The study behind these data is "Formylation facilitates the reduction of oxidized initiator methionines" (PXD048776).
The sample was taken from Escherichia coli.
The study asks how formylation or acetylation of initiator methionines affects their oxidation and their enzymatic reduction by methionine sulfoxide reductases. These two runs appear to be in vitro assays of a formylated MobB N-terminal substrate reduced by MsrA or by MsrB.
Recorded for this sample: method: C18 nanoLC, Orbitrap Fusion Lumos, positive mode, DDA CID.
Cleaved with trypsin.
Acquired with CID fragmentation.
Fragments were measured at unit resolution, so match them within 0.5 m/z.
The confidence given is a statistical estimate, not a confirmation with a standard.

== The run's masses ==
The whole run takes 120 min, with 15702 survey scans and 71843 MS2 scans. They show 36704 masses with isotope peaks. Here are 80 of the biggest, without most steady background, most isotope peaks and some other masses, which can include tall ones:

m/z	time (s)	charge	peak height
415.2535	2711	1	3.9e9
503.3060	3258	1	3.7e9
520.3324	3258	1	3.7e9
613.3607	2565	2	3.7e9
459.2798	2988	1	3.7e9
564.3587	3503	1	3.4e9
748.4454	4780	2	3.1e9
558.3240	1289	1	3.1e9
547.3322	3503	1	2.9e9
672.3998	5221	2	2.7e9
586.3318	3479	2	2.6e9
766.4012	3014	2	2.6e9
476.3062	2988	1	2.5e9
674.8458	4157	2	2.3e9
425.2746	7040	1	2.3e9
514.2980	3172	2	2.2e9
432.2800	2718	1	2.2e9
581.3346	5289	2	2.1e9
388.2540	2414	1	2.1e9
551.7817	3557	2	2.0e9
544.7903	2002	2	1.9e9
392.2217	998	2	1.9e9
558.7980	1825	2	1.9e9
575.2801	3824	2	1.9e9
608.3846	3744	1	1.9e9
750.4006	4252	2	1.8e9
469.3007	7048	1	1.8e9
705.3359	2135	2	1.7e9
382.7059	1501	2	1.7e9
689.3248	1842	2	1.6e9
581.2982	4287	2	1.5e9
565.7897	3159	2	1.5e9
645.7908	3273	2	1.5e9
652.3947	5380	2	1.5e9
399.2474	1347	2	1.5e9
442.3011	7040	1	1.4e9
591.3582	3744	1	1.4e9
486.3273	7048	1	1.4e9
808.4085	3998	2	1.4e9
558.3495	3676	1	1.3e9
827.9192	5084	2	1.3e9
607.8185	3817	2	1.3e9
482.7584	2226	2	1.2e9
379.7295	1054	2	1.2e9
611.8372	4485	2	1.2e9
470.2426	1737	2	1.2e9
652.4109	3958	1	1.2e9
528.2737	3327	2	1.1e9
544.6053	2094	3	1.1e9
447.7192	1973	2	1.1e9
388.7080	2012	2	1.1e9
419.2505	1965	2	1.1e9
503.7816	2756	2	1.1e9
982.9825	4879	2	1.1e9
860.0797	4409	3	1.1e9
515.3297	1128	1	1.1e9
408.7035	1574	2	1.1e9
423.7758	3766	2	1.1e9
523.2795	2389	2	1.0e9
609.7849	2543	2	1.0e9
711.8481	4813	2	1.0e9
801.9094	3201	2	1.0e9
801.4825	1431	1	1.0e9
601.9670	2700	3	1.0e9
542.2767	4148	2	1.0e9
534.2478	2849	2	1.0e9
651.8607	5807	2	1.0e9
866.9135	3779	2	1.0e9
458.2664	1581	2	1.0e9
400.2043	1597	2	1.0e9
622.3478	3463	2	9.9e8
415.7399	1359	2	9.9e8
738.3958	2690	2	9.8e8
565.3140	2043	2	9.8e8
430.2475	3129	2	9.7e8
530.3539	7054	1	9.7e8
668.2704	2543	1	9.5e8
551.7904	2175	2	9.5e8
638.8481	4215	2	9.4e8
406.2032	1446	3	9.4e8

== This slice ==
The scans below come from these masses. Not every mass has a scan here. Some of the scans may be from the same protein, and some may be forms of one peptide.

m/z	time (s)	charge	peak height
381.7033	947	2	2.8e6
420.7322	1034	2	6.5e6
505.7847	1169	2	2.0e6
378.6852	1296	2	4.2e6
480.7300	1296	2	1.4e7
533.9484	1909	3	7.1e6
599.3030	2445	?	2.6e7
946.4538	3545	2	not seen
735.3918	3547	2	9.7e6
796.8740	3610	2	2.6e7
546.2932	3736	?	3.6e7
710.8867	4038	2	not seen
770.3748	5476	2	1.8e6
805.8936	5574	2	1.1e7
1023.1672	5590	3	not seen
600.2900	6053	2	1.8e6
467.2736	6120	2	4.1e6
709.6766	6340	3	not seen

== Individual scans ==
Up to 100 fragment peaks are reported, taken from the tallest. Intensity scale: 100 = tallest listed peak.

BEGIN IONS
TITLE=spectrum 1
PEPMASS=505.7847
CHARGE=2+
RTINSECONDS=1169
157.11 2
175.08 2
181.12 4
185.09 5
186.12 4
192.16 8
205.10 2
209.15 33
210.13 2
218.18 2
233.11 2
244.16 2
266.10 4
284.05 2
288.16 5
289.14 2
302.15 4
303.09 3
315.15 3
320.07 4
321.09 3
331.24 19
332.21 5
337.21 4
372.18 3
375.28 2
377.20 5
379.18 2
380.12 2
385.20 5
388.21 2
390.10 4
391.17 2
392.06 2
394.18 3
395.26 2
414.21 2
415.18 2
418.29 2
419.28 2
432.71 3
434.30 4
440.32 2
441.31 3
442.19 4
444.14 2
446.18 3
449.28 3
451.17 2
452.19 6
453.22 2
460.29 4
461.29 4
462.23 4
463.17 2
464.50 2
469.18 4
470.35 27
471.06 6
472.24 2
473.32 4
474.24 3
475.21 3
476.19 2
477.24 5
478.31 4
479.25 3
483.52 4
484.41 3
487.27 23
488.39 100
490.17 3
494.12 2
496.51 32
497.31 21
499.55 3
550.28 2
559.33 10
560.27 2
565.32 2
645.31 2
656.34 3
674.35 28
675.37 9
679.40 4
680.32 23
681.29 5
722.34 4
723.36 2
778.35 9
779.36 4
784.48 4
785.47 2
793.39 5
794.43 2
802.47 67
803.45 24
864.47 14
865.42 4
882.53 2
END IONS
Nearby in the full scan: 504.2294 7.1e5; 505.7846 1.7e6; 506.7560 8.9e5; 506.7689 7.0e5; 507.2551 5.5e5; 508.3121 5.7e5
Peak identities:
181.12 → a2
209.15 → b2
320.07 → b3-NH3
331.24 → y3
337.21 → b3
434.30 → b4-H2O
446.18 → y4
452.19 → b4
453.22 → b4 iso1
470.35 → y8++
496.51 → parent-H2O++
559.33 → y5
560.27 → y5 iso1
656.34 → y6-H2O
674.35 → y6
675.37 → y6 iso1
680.32 → b6
681.29 → b6 iso1
784.48 → y7-H2O
793.39 → b7
794.43 → b7 iso1
802.47 → y7
803.45 → y7 iso1
864.47 → b8
865.42 → b8 iso1
What it could be: {"AHKDLDLAK": 0.99}

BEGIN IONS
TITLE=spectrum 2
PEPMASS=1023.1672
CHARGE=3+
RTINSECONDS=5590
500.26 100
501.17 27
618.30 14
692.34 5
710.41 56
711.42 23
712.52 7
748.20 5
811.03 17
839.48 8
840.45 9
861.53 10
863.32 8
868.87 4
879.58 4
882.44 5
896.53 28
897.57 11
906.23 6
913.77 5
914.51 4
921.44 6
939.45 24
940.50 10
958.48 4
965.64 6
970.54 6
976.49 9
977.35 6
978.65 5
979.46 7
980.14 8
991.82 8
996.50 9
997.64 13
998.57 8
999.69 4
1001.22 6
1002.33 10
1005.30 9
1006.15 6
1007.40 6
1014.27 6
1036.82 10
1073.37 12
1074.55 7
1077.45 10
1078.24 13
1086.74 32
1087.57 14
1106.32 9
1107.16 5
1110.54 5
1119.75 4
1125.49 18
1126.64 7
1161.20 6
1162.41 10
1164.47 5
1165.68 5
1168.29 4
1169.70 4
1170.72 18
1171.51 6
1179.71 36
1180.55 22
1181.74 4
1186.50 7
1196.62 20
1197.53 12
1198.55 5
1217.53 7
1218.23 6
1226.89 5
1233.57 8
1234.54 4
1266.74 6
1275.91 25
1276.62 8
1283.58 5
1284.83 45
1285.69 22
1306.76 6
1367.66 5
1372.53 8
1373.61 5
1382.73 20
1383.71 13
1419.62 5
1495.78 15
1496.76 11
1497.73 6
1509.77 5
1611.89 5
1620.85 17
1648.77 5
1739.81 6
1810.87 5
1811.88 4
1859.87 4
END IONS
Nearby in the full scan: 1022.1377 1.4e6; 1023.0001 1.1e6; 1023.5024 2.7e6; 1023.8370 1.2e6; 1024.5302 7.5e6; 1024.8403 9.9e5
Peak identities:
500.26 → y4
501.17 → y4 iso1
710.41 → y6 or b7
839.48 → y7
861.53 → b16-H2O++
879.58 → y8-NH3
896.53 → y8
897.57 → y8 iso1
939.45 → b9
940.50 → b9 iso1
996.50 → b10
997.64 → y9
998.57 → y9 iso1
1036.82 → y18++
1077.45 → b20-H2O++
1086.74 → b20++
1106.32 → b21-H2O++
1125.49 → b11
1126.64 → b11 iso1
1170.72 → b22-H2O++ or y21-H2O++
1179.71 → y21++ or b22++
1196.62 → b12
1197.53 → b12 iso1
1275.91 → b24-H2O++
1284.83 → b24++
1382.73 → b13
1383.71 → b13 iso1
1495.78 → b14
1496.76 → b14 iso1
1739.81 → b16
1810.87 → b17
1811.88 → b17 iso1
What it could be: {"VPVDGEITQGEAWLDEAM[Oxidation]LTGEPIPQQK": 0.99}

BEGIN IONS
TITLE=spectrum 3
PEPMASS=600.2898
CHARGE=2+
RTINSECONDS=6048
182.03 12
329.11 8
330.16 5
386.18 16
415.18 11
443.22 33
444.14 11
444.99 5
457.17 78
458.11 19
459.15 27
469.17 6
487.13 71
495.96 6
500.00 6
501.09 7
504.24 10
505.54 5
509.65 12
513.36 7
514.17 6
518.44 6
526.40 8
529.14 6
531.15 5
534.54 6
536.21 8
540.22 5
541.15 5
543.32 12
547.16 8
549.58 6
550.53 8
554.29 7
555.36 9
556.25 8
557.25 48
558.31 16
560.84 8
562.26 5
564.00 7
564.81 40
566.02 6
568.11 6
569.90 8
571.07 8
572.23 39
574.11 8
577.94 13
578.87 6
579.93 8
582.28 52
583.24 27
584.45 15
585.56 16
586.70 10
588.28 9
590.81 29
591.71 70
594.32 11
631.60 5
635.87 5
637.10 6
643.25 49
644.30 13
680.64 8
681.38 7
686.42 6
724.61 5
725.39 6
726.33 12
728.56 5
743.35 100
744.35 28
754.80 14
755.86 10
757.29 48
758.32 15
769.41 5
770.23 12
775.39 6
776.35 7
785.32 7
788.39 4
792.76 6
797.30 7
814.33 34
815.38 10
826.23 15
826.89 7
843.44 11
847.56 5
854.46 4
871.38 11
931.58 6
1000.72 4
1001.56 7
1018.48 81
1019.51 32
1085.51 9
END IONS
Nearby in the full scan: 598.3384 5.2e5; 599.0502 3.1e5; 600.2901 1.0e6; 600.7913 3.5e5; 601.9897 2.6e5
Peak identities:
182.03 → y1
329.11 → y2
330.16 → b3
386.18 → y3
415.18 → a4
443.22 → b4
444.14 → b4 iso1
457.17 → y4
458.11 → y4 iso1
540.22 → b5-NH3
557.25 → b5
558.31 → b5 iso1
591.71 → parent-H2O++
643.25 → y5
644.30 → y5 iso1
725.39 → b6-H2O
726.33 → b6-NH3
743.35 → b6
744.35 → b6 iso1
757.29 → y6
758.32 → y6 iso1
797.30 → b7-NH3
814.33 → b7
815.38 → b7 iso1
843.44 → a8
854.46 → b8-NH3
871.38 → b8
1018.48 → b9
1019.51 → b9 iso1
What it could be: {"LTDINWAGFY": 0.99}

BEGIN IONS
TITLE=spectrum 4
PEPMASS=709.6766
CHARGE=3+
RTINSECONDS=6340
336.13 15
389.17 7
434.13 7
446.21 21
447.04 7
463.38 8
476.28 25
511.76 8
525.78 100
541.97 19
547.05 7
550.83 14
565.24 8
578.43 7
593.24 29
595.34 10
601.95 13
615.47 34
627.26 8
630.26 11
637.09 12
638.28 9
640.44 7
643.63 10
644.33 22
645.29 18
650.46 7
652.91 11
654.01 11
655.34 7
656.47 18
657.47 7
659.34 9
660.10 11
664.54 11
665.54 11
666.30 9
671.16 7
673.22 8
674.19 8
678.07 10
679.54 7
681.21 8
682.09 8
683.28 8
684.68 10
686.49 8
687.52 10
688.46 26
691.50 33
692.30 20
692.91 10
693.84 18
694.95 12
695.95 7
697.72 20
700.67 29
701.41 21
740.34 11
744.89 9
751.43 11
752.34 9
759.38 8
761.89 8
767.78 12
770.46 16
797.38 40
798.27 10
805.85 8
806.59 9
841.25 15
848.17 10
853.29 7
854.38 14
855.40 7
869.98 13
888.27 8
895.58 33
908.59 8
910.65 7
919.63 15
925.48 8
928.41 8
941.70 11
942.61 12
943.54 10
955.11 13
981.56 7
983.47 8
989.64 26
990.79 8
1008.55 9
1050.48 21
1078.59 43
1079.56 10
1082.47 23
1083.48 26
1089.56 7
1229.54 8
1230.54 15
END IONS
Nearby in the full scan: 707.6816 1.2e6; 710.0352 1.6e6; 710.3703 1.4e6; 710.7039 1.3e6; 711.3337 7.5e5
Peak identities:
389.17 → y3
446.21 → y4
447.04 → y4 iso1
593.24 → y5
601.95 → b12++
656.47 → y12++
701.41 → b7
740.34 → y6
767.78 → b15++
770.46 → y14++
797.38 → y7
798.27 → y7 iso1
805.85 → y15++
869.98 → b17++
910.65 → b18-H2O++
919.63 → b18++ or y17-H2O++
925.48 → y8
928.41 → y17++
1089.56 → b11
What it could be: {"GLTNMALDDSALQGFFGVDR": 0.90}

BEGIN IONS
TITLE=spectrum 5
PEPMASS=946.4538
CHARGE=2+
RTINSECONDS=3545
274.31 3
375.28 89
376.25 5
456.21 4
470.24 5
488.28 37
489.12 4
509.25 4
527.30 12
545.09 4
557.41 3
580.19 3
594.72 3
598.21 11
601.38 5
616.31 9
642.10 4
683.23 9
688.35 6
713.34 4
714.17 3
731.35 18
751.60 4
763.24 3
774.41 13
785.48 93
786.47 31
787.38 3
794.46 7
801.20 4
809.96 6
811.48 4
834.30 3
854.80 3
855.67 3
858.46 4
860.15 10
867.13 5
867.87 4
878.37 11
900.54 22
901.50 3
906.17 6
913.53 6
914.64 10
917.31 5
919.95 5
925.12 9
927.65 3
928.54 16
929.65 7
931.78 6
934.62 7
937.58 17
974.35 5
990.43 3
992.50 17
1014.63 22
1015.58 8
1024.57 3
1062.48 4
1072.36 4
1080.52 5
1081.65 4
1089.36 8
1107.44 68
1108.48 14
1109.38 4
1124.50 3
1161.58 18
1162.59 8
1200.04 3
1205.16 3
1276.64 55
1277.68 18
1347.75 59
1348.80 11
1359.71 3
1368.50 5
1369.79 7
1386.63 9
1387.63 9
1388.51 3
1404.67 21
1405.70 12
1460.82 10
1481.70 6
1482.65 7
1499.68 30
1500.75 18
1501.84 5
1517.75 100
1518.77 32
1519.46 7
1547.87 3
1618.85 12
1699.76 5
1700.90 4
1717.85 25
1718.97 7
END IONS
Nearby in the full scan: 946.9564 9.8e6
Peak identities:
274.31 → y2
375.28 → y3
376.25 → y3 iso1
488.28 → y4
489.12 → y4 iso1
527.30 → b6-H2O
598.21 → b7-H2O
601.38 → y5
616.31 → b7
688.35 → y6
713.34 → b8-H2O
731.35 → b8
774.41 → y14++
785.48 → y7
786.47 → y7 iso1
809.96 → y15++
878.37 → b9
900.54 → y8
901.50 → y8 iso1
937.58 → parent-H2O++
974.35 → b10-H2O
992.50 → b10
1014.63 → y9
1015.58 → y9 iso1
1107.44 → b11
1108.48 → b11 iso1
1161.58 → y10
1162.59 → y10 iso1
1276.64 → y11
1277.68 → y11 iso1
1347.75 → y12
1348.80 → y12 iso1
1386.63 → b14-H2O
1404.67 → b14
1405.70 → b14 iso1
1460.82 → y13
1499.68 → b15-H2O
1500.75 → b15-H2O iso1
1517.75 → b15
1518.77 → b15 iso1
1547.87 → y14
1618.85 → y15
1699.76 → b17-H2O
1717.85 → b17
1718.97 → b17 iso1
What it could be: {"SADASLADM[Oxidation]NDPSLITVR": 0.99}

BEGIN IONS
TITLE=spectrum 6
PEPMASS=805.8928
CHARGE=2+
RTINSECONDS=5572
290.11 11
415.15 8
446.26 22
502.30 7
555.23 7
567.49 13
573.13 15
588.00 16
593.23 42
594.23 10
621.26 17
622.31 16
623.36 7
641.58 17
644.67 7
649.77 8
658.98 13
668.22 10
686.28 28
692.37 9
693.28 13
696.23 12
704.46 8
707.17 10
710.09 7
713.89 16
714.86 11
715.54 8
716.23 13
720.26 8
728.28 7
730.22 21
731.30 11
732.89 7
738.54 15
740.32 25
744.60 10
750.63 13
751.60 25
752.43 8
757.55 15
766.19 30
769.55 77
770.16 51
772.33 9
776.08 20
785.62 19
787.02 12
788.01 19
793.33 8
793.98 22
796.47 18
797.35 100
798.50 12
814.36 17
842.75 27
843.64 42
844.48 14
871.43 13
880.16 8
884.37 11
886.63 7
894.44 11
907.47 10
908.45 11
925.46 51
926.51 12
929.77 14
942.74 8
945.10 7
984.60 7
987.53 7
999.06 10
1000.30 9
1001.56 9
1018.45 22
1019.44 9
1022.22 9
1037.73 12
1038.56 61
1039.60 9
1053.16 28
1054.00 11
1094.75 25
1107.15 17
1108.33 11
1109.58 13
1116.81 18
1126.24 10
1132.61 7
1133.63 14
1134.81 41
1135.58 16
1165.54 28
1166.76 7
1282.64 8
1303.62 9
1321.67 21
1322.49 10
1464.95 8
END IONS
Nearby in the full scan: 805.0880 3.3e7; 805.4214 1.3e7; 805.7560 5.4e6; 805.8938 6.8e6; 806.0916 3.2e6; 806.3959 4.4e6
Relative to scan 4, the neutral mass is about 516.24 Da lighter. Recurring here: scan 4's y4, y5, y6, y7, y8 and y14++. Shifted by that mass: scan 4's b11 to 573.13 (b6 here).
Peak identities:
290.11 → y2
415.15 → b4
446.26 → y4
502.30 → b5
555.23 → b6-H2O
573.13 → b6
593.23 → y5
594.23 → y5 iso1
668.22 → b7-H2O
686.28 → b7
713.89 → y13++
740.32 → y6
770.16 → y14++
797.35 → y7
798.50 → y7 iso1
814.36 → b8
871.43 → b9
907.47 → y8-H2O
908.45 → y8-NH3
925.46 → y8
926.51 → y8 iso1
1018.45 → b10
1019.44 → b10 iso1
1038.56 → y9
1039.60 → y9 iso1
1109.58 → y10
1165.54 → b11
1303.62 → b13-H2O
1321.67 → b13
1322.49 → b13 iso1
What it could be: {"ALDDSALQGFFGVDR": 0.99}

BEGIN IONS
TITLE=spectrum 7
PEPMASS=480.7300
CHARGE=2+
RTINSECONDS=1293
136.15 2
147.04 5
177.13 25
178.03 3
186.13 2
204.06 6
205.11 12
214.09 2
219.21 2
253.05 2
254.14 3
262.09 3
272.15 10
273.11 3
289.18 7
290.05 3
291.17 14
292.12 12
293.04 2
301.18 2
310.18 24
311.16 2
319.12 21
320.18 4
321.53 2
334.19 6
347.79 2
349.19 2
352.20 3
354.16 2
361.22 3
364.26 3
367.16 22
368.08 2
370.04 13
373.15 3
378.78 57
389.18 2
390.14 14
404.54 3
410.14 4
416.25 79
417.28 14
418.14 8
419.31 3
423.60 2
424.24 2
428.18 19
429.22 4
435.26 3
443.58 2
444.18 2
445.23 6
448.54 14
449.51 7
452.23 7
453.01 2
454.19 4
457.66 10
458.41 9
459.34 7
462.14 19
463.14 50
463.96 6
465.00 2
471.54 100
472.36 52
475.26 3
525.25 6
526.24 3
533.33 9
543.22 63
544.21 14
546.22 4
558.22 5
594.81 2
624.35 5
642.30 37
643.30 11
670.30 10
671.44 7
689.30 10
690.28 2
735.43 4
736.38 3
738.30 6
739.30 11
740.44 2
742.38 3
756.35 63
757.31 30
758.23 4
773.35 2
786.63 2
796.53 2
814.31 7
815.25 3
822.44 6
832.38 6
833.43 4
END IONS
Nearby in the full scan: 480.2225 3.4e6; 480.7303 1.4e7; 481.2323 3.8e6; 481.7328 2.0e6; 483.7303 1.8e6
Peak identities:
147.04 → y1
177.13 → a2
186.13 → y2-H2O
204.06 → y2
205.11 → b2
272.15 → y5++
291.17 → y3 or a3
301.18 → b3-H2O
319.12 → b3
378.78 → y7++
428.18 → y4
429.22 → y4 iso1
471.54 → parent-H2O++
525.25 → y5-H2O
533.33 → b5
543.22 → y5
544.21 → y5 iso1
624.35 → y6-H2O
642.30 → y6
643.30 → y6 iso1
670.30 → b6
738.30 → y7-H2O
739.30 → b7-H2O or y7-NH3
756.35 → y7
814.31 → b8
815.25 → b8 iso1
What it could be: {"GFNVDHSGK": 0.99}

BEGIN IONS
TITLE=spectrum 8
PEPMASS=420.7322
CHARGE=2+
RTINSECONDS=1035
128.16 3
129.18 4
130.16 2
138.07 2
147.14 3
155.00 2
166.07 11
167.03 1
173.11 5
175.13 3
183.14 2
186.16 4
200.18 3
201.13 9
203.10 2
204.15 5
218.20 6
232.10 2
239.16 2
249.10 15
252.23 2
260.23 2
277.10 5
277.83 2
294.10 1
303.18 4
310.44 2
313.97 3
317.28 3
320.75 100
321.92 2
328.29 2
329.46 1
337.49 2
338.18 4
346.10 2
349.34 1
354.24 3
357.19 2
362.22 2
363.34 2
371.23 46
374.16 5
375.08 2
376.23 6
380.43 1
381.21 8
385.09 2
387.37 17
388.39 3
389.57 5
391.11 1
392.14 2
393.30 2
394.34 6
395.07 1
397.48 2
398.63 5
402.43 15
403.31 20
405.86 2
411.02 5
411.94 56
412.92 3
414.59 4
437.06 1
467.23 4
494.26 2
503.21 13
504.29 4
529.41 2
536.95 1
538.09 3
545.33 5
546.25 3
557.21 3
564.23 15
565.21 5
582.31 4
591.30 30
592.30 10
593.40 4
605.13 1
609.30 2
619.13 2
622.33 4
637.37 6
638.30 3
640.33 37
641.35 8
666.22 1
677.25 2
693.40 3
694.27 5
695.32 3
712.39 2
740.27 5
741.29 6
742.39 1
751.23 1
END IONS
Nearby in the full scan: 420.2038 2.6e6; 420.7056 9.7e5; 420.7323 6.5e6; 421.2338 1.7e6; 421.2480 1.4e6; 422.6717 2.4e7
Peak identities:
147.14 → y1
173.11 → a2
186.16 → y2-H2O
201.13 → b2
204.15 → y2
303.18 → y3
320.75 → y6++
338.18 → b3
371.23 → y7++
374.16 → y4
411.94 → parent-H2O++
467.23 → b4
503.21 → y5
504.29 → y5 iso1
622.33 → y6-H2O
637.37 → b6
638.30 → b6 iso1
640.33 → y6
641.35 → y6 iso1
694.27 → b7
695.32 → b7 iso1
741.29 → y7
742.39 → y7 iso1
What it could be: {"VTHEAVGK": 0.99}

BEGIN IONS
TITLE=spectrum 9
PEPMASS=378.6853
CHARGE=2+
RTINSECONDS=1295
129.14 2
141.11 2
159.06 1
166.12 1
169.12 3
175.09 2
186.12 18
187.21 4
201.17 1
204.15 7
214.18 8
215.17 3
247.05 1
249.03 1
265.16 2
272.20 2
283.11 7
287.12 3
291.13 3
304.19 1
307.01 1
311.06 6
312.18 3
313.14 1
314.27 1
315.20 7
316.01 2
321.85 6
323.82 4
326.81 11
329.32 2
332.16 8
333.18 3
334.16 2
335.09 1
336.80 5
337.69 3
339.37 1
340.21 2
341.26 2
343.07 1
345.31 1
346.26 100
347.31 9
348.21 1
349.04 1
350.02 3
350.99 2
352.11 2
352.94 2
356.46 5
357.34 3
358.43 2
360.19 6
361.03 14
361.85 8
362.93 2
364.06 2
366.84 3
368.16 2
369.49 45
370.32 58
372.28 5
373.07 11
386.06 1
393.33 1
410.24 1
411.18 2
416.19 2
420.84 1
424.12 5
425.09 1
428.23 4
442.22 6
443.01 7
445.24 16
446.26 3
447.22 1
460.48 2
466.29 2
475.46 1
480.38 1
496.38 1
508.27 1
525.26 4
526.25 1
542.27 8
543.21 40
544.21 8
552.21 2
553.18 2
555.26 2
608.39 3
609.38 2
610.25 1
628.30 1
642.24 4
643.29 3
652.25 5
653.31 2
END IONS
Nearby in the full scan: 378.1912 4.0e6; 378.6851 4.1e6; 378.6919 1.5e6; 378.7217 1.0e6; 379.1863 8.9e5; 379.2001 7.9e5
Relative to scan 7, the neutral mass is about 204.09 Da lighter. The two peak together, so the shorter may have broken off the longer in the ion source. Recurring here: that scan's y2, y4, y5 and y6.
Peak identities:
129.14 → y1-H2O
186.12 → a2 or y2-H2O
204.15 → y2
214.18 → b2
291.13 → y3
311.06 → b3-H2O
369.49 → parent-H2O++
428.23 → y4
543.21 → y5
544.21 → y5 iso1
642.24 → y6
What it could be: {"NVDHSGK": 0.99}

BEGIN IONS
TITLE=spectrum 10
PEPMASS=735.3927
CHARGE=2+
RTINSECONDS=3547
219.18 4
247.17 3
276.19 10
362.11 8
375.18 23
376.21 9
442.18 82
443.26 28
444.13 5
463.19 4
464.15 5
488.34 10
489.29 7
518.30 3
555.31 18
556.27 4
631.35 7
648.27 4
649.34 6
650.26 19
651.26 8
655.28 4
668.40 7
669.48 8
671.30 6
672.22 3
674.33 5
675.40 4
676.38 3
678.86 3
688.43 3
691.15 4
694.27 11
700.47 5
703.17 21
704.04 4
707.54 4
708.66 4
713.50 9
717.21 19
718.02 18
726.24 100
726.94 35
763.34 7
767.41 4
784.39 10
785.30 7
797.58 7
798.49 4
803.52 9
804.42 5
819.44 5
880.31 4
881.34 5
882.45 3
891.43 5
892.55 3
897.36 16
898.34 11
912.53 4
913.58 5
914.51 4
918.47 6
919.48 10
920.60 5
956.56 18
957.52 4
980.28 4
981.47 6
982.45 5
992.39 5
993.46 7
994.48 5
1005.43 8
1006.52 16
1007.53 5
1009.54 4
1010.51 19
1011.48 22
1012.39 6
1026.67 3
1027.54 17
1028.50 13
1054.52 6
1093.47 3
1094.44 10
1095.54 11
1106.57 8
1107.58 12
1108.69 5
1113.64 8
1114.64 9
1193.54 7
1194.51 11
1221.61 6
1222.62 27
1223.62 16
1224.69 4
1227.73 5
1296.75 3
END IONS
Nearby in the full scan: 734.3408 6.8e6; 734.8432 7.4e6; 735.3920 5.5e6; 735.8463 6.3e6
Peak identities: no ion series assigned
What it could be: no confident match

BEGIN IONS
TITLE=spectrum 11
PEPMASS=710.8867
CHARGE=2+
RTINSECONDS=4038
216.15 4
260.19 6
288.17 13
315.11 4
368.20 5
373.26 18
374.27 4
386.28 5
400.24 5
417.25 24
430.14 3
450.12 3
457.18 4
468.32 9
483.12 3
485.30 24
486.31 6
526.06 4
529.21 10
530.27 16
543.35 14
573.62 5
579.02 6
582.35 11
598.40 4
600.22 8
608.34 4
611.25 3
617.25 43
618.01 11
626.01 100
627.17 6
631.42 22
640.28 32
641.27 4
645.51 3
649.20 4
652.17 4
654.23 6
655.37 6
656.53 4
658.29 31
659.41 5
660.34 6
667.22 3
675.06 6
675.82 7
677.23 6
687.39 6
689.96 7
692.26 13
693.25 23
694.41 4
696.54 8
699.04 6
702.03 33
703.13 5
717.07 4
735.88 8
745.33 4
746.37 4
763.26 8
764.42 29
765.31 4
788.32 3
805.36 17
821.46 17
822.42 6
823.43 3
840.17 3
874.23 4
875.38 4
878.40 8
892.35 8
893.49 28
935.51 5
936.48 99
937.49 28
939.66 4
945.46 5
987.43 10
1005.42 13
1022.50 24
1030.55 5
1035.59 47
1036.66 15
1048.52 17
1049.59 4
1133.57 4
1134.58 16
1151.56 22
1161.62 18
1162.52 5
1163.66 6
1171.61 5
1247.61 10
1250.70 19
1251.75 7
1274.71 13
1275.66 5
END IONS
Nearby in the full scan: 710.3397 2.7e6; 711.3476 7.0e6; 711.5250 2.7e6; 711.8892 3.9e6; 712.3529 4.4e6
Peak identities:
260.19 → y2
368.20 → b4-H2O
373.26 → y3
374.27 → y3 iso1
386.28 → b4
468.32 → b5-NH3 or y4-H2O
485.30 → b5
543.35 → y5
582.35 → b6-H2O or y10++
600.22 → b6
626.01 → y11++
658.29 → y6
659.41 → y6 iso1
702.03 → parent-H2O++
745.33 → b7-H2O
746.37 → b7-NH3
763.26 → b7
821.46 → y7
822.42 → y7 iso1
878.40 → b8
935.51 → b9
936.48 → y8
937.49 → y8 iso1
1030.55 → b10-H2O
1035.59 → y9
1036.66 → y9 iso1
1048.52 → b10
1049.59 → b10 iso1
1133.57 → a11
1161.62 → b11
1162.52 → b11 iso1
1163.66 → y10
1250.70 → y11
1251.75 → y11 iso1
1274.71 → b12
1275.66 → b12 iso1
What it could be: {"AVSQVDYDGIILK": 0.99}

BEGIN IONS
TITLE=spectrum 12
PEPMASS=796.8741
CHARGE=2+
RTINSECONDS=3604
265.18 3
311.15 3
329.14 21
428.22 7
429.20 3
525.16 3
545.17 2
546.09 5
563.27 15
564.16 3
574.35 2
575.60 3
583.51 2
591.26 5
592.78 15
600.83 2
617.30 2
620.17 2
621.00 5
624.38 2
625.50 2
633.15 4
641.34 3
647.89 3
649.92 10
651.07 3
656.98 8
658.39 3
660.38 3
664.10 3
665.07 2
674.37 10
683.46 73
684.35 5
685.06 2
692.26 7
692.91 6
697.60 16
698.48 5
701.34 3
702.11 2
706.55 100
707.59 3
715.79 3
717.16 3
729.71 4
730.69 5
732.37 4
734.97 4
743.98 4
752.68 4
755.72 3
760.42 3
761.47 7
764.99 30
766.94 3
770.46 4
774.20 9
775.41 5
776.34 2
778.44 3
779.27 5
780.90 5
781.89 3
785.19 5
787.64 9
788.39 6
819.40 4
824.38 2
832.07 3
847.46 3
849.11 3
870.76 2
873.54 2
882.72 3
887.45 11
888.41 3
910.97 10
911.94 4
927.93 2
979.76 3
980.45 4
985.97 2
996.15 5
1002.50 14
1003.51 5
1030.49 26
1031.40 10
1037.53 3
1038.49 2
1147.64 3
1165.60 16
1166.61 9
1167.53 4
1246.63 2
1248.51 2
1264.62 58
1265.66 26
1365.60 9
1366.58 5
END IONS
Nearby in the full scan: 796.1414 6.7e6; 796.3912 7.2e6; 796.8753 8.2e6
Peak identities:
311.15 → y2-H2O
329.14 → y2
428.22 → y3
563.27 → b5
564.16 → b5 iso1
591.26 → y4
660.38 → b6
674.37 → y11-H2O++
683.46 → y11++
706.55 → b12++
787.64 → parent-H2O++
819.40 → y6
887.45 → b8
888.41 → b8 iso1
1002.50 → b9
1003.51 → b9 iso1
1030.49 → y8
1031.40 → y8 iso1
1147.64 → b10-H2O
1165.60 → b10
1166.61 → b10 iso1
1246.63 → b11-H2O
1264.62 → b11
1265.66 → b11 iso1
1365.60 → y11
1366.58 → y11 iso1
What it could be: {"LNPTHPNIDYVM[Oxidation]Y": 0.99}

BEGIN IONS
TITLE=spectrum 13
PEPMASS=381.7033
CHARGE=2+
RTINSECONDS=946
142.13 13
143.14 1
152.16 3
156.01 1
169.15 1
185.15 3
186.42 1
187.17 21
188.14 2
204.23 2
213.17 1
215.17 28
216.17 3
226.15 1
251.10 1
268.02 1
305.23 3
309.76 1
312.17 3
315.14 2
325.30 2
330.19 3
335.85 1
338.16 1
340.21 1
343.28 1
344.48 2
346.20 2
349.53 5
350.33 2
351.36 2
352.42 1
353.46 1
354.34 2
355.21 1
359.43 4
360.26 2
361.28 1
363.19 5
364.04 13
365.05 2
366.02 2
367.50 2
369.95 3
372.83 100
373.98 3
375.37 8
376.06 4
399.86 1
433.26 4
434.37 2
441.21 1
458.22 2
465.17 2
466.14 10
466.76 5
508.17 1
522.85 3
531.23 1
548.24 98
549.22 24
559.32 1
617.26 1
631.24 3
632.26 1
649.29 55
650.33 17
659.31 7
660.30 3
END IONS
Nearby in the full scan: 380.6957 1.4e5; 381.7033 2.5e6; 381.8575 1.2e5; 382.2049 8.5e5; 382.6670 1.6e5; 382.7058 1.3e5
Peak identities:
187.17 → a2 or y2-NH3
204.23 → y2
215.17 → b2
305.23 → y3
312.17 → b3-H2O
325.30 → y6++
330.19 → b3
372.83 → parent-H2O++
433.26 → y4
434.37 → y4 iso1
458.22 → b4
548.24 → y5
549.22 → y5 iso1
631.24 → y6-H2O
649.29 → y6
650.33 → y6 iso1
What it could be: {"ITDQTGK": 0.99}

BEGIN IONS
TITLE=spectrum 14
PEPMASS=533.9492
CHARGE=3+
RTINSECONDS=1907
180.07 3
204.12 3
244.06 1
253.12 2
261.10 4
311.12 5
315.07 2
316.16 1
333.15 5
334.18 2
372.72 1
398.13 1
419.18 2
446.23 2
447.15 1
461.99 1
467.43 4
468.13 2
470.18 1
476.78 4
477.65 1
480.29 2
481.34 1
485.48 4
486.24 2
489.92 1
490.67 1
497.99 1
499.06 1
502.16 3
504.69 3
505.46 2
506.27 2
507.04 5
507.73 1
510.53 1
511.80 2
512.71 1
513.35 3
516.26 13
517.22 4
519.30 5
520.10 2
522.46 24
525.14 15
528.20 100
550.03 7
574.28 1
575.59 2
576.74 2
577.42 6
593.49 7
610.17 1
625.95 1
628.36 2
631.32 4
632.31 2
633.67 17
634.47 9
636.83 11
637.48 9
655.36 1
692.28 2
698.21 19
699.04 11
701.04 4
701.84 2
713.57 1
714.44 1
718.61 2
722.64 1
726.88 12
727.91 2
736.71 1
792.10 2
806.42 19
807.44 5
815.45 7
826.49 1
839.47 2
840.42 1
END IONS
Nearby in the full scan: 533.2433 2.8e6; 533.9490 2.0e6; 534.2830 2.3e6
Peak identities:
311.12 → b3-NH3
315.07 → y3-H2O
333.15 → y3
446.23 → y4
502.16 → b5
528.20 → parent-H2O+++
550.03 → y10++
593.49 → y11++
631.32 → y6
632.31 → y6 iso1
636.83 → y12++
701.04 → y13++
What it could be: {"QAQSSKPEIGQLADK": 0.99}

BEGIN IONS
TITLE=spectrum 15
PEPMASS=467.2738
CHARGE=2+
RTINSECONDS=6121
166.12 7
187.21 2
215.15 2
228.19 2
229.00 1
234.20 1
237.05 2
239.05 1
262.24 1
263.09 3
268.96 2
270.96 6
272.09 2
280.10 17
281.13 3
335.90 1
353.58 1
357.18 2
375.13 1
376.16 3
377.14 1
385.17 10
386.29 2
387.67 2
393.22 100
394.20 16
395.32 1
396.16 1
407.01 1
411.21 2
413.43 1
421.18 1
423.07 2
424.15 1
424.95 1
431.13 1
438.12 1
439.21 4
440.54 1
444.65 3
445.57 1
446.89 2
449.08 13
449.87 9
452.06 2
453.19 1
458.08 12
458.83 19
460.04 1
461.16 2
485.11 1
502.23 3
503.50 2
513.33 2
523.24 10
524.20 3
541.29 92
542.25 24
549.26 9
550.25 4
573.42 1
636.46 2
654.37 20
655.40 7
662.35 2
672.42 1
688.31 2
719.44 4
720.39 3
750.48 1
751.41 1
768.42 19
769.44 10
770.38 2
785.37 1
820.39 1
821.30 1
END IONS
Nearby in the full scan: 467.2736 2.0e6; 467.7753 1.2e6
Peak identities:
166.12 → y1
187.21 → a2
215.15 → b2
263.09 → y2-NH3
280.10 → y2
357.18 → a4
376.16 → y3-NH3
385.17 → b4
386.29 → b4 iso1
393.22 → y3
394.20 → y3 iso1
458.08 → parent-H2O++
523.24 → b6-H2O
524.20 → b6-H2O iso1
541.29 → b6
542.25 → b6 iso1
549.26 → y5
550.25 → y5 iso1
636.46 → b7-H2O
654.37 → b7
655.40 → b7 iso1
662.35 → y6
719.44 → y7
768.42 → b8
769.44 → b8 iso1
What it could be: {"TLGIGVINF": 0.99}

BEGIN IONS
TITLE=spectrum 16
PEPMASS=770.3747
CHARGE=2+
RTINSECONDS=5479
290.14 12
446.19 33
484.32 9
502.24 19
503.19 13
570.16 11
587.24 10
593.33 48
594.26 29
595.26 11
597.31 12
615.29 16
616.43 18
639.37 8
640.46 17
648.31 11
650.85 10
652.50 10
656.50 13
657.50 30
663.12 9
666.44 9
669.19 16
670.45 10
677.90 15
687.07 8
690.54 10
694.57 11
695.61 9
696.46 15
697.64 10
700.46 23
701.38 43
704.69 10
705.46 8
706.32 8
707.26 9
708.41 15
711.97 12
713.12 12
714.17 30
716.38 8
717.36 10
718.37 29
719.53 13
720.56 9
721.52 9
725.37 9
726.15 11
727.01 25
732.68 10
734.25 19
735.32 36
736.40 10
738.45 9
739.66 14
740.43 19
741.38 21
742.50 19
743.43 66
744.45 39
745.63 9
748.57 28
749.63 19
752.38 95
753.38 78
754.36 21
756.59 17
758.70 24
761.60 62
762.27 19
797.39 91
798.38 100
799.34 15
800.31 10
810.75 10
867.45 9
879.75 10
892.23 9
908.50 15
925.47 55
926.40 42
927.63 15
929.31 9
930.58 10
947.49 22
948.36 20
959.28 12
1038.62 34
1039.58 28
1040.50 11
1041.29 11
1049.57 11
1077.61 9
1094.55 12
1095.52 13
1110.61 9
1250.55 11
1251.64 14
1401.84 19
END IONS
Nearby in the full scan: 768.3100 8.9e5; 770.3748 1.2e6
Against scan 6, this peptide measures about 71.04 Da lighter. Recurring here: scan 6's y2, y4, y5, y6, y7, y8 and y9. Shifted by that mass: that scan's b6 to 502.24 (b5 here), b7 to 615.29 (b6 here), b8 to 743.43 (b7 here), b10 to 947.49 (b9 here), b11 to 1094.55 (b10 here).
Peak identities:
290.14 → y2
446.19 → y4
484.32 → b5-H2O
502.24 → b5
593.33 → y5
597.31 → b6-H2O
615.29 → b6
656.50 → y12++
725.37 → b7-H2O
740.43 → y6
743.43 → b7
744.45 → b7 iso1
761.60 → parent-H2O++
797.39 → y7
908.50 → y8-NH3
925.47 → y8
947.49 → b9
1038.62 → y9
1039.58 → y9 iso1
1094.55 → b10
1250.55 → b12
What it could be: {"LDDSALQGFFGVDR": 0.99}

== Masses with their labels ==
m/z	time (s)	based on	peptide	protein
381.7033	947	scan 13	ITDQTGK	manZ
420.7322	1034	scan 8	VTHEAVGK	proXp-y
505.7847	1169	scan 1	AHKDLDLAK	atpF
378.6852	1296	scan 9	NVDHSGK	pgl
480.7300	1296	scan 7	GFNVDHSGK	pgl
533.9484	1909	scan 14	QAQSSKPEIGQLADK	copA
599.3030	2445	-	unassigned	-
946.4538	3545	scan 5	SADASLADM[Oxidation]NDPSLITVR	hemX
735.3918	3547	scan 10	unassigned	-
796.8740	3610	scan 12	LNPTHPNIDYVM[Oxidation]Y	bamD
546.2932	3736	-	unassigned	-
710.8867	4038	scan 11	AVSQVDYDGIILK	hemX
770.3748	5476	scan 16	LDDSALQGFFGVDR	bamD
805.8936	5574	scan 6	ALDDSALQGFFGVDR	bamD
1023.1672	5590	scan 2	VPVDGEITQGEAWLDEAM[Oxidation]LTGEPIPQQK	copA
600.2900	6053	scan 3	LTDINWAGFY	msrC
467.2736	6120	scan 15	TLGIGVINF	nrdA
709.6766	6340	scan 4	GLTNMALDDSALQGFFGVDR	bamD

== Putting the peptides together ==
- Scans 2 and 14: 2 peptides of Copper-exporting P-type ATPase (copA, Q59385). These scans cover residues 355-382 and 421-435 of its 834 residues.
- Scans 4, 6, 12 and 16: 4 peptides of Outer membrane protein assembly factor BamD (bamD, P0AC04). These scans cover residues 98-110 and 113-132 of its 245 residues.
- Scans 5 and 11: 2 peptides of Protein HemX (hemX, P09127). These scans cover residues 164-181 and 193-205 of its 393 residues.
- Scans 7 and 9: 2 peptides of 6-phosphogluconolactonase (pgl, P52697). These scans cover residues 279-287 of its 331 residues.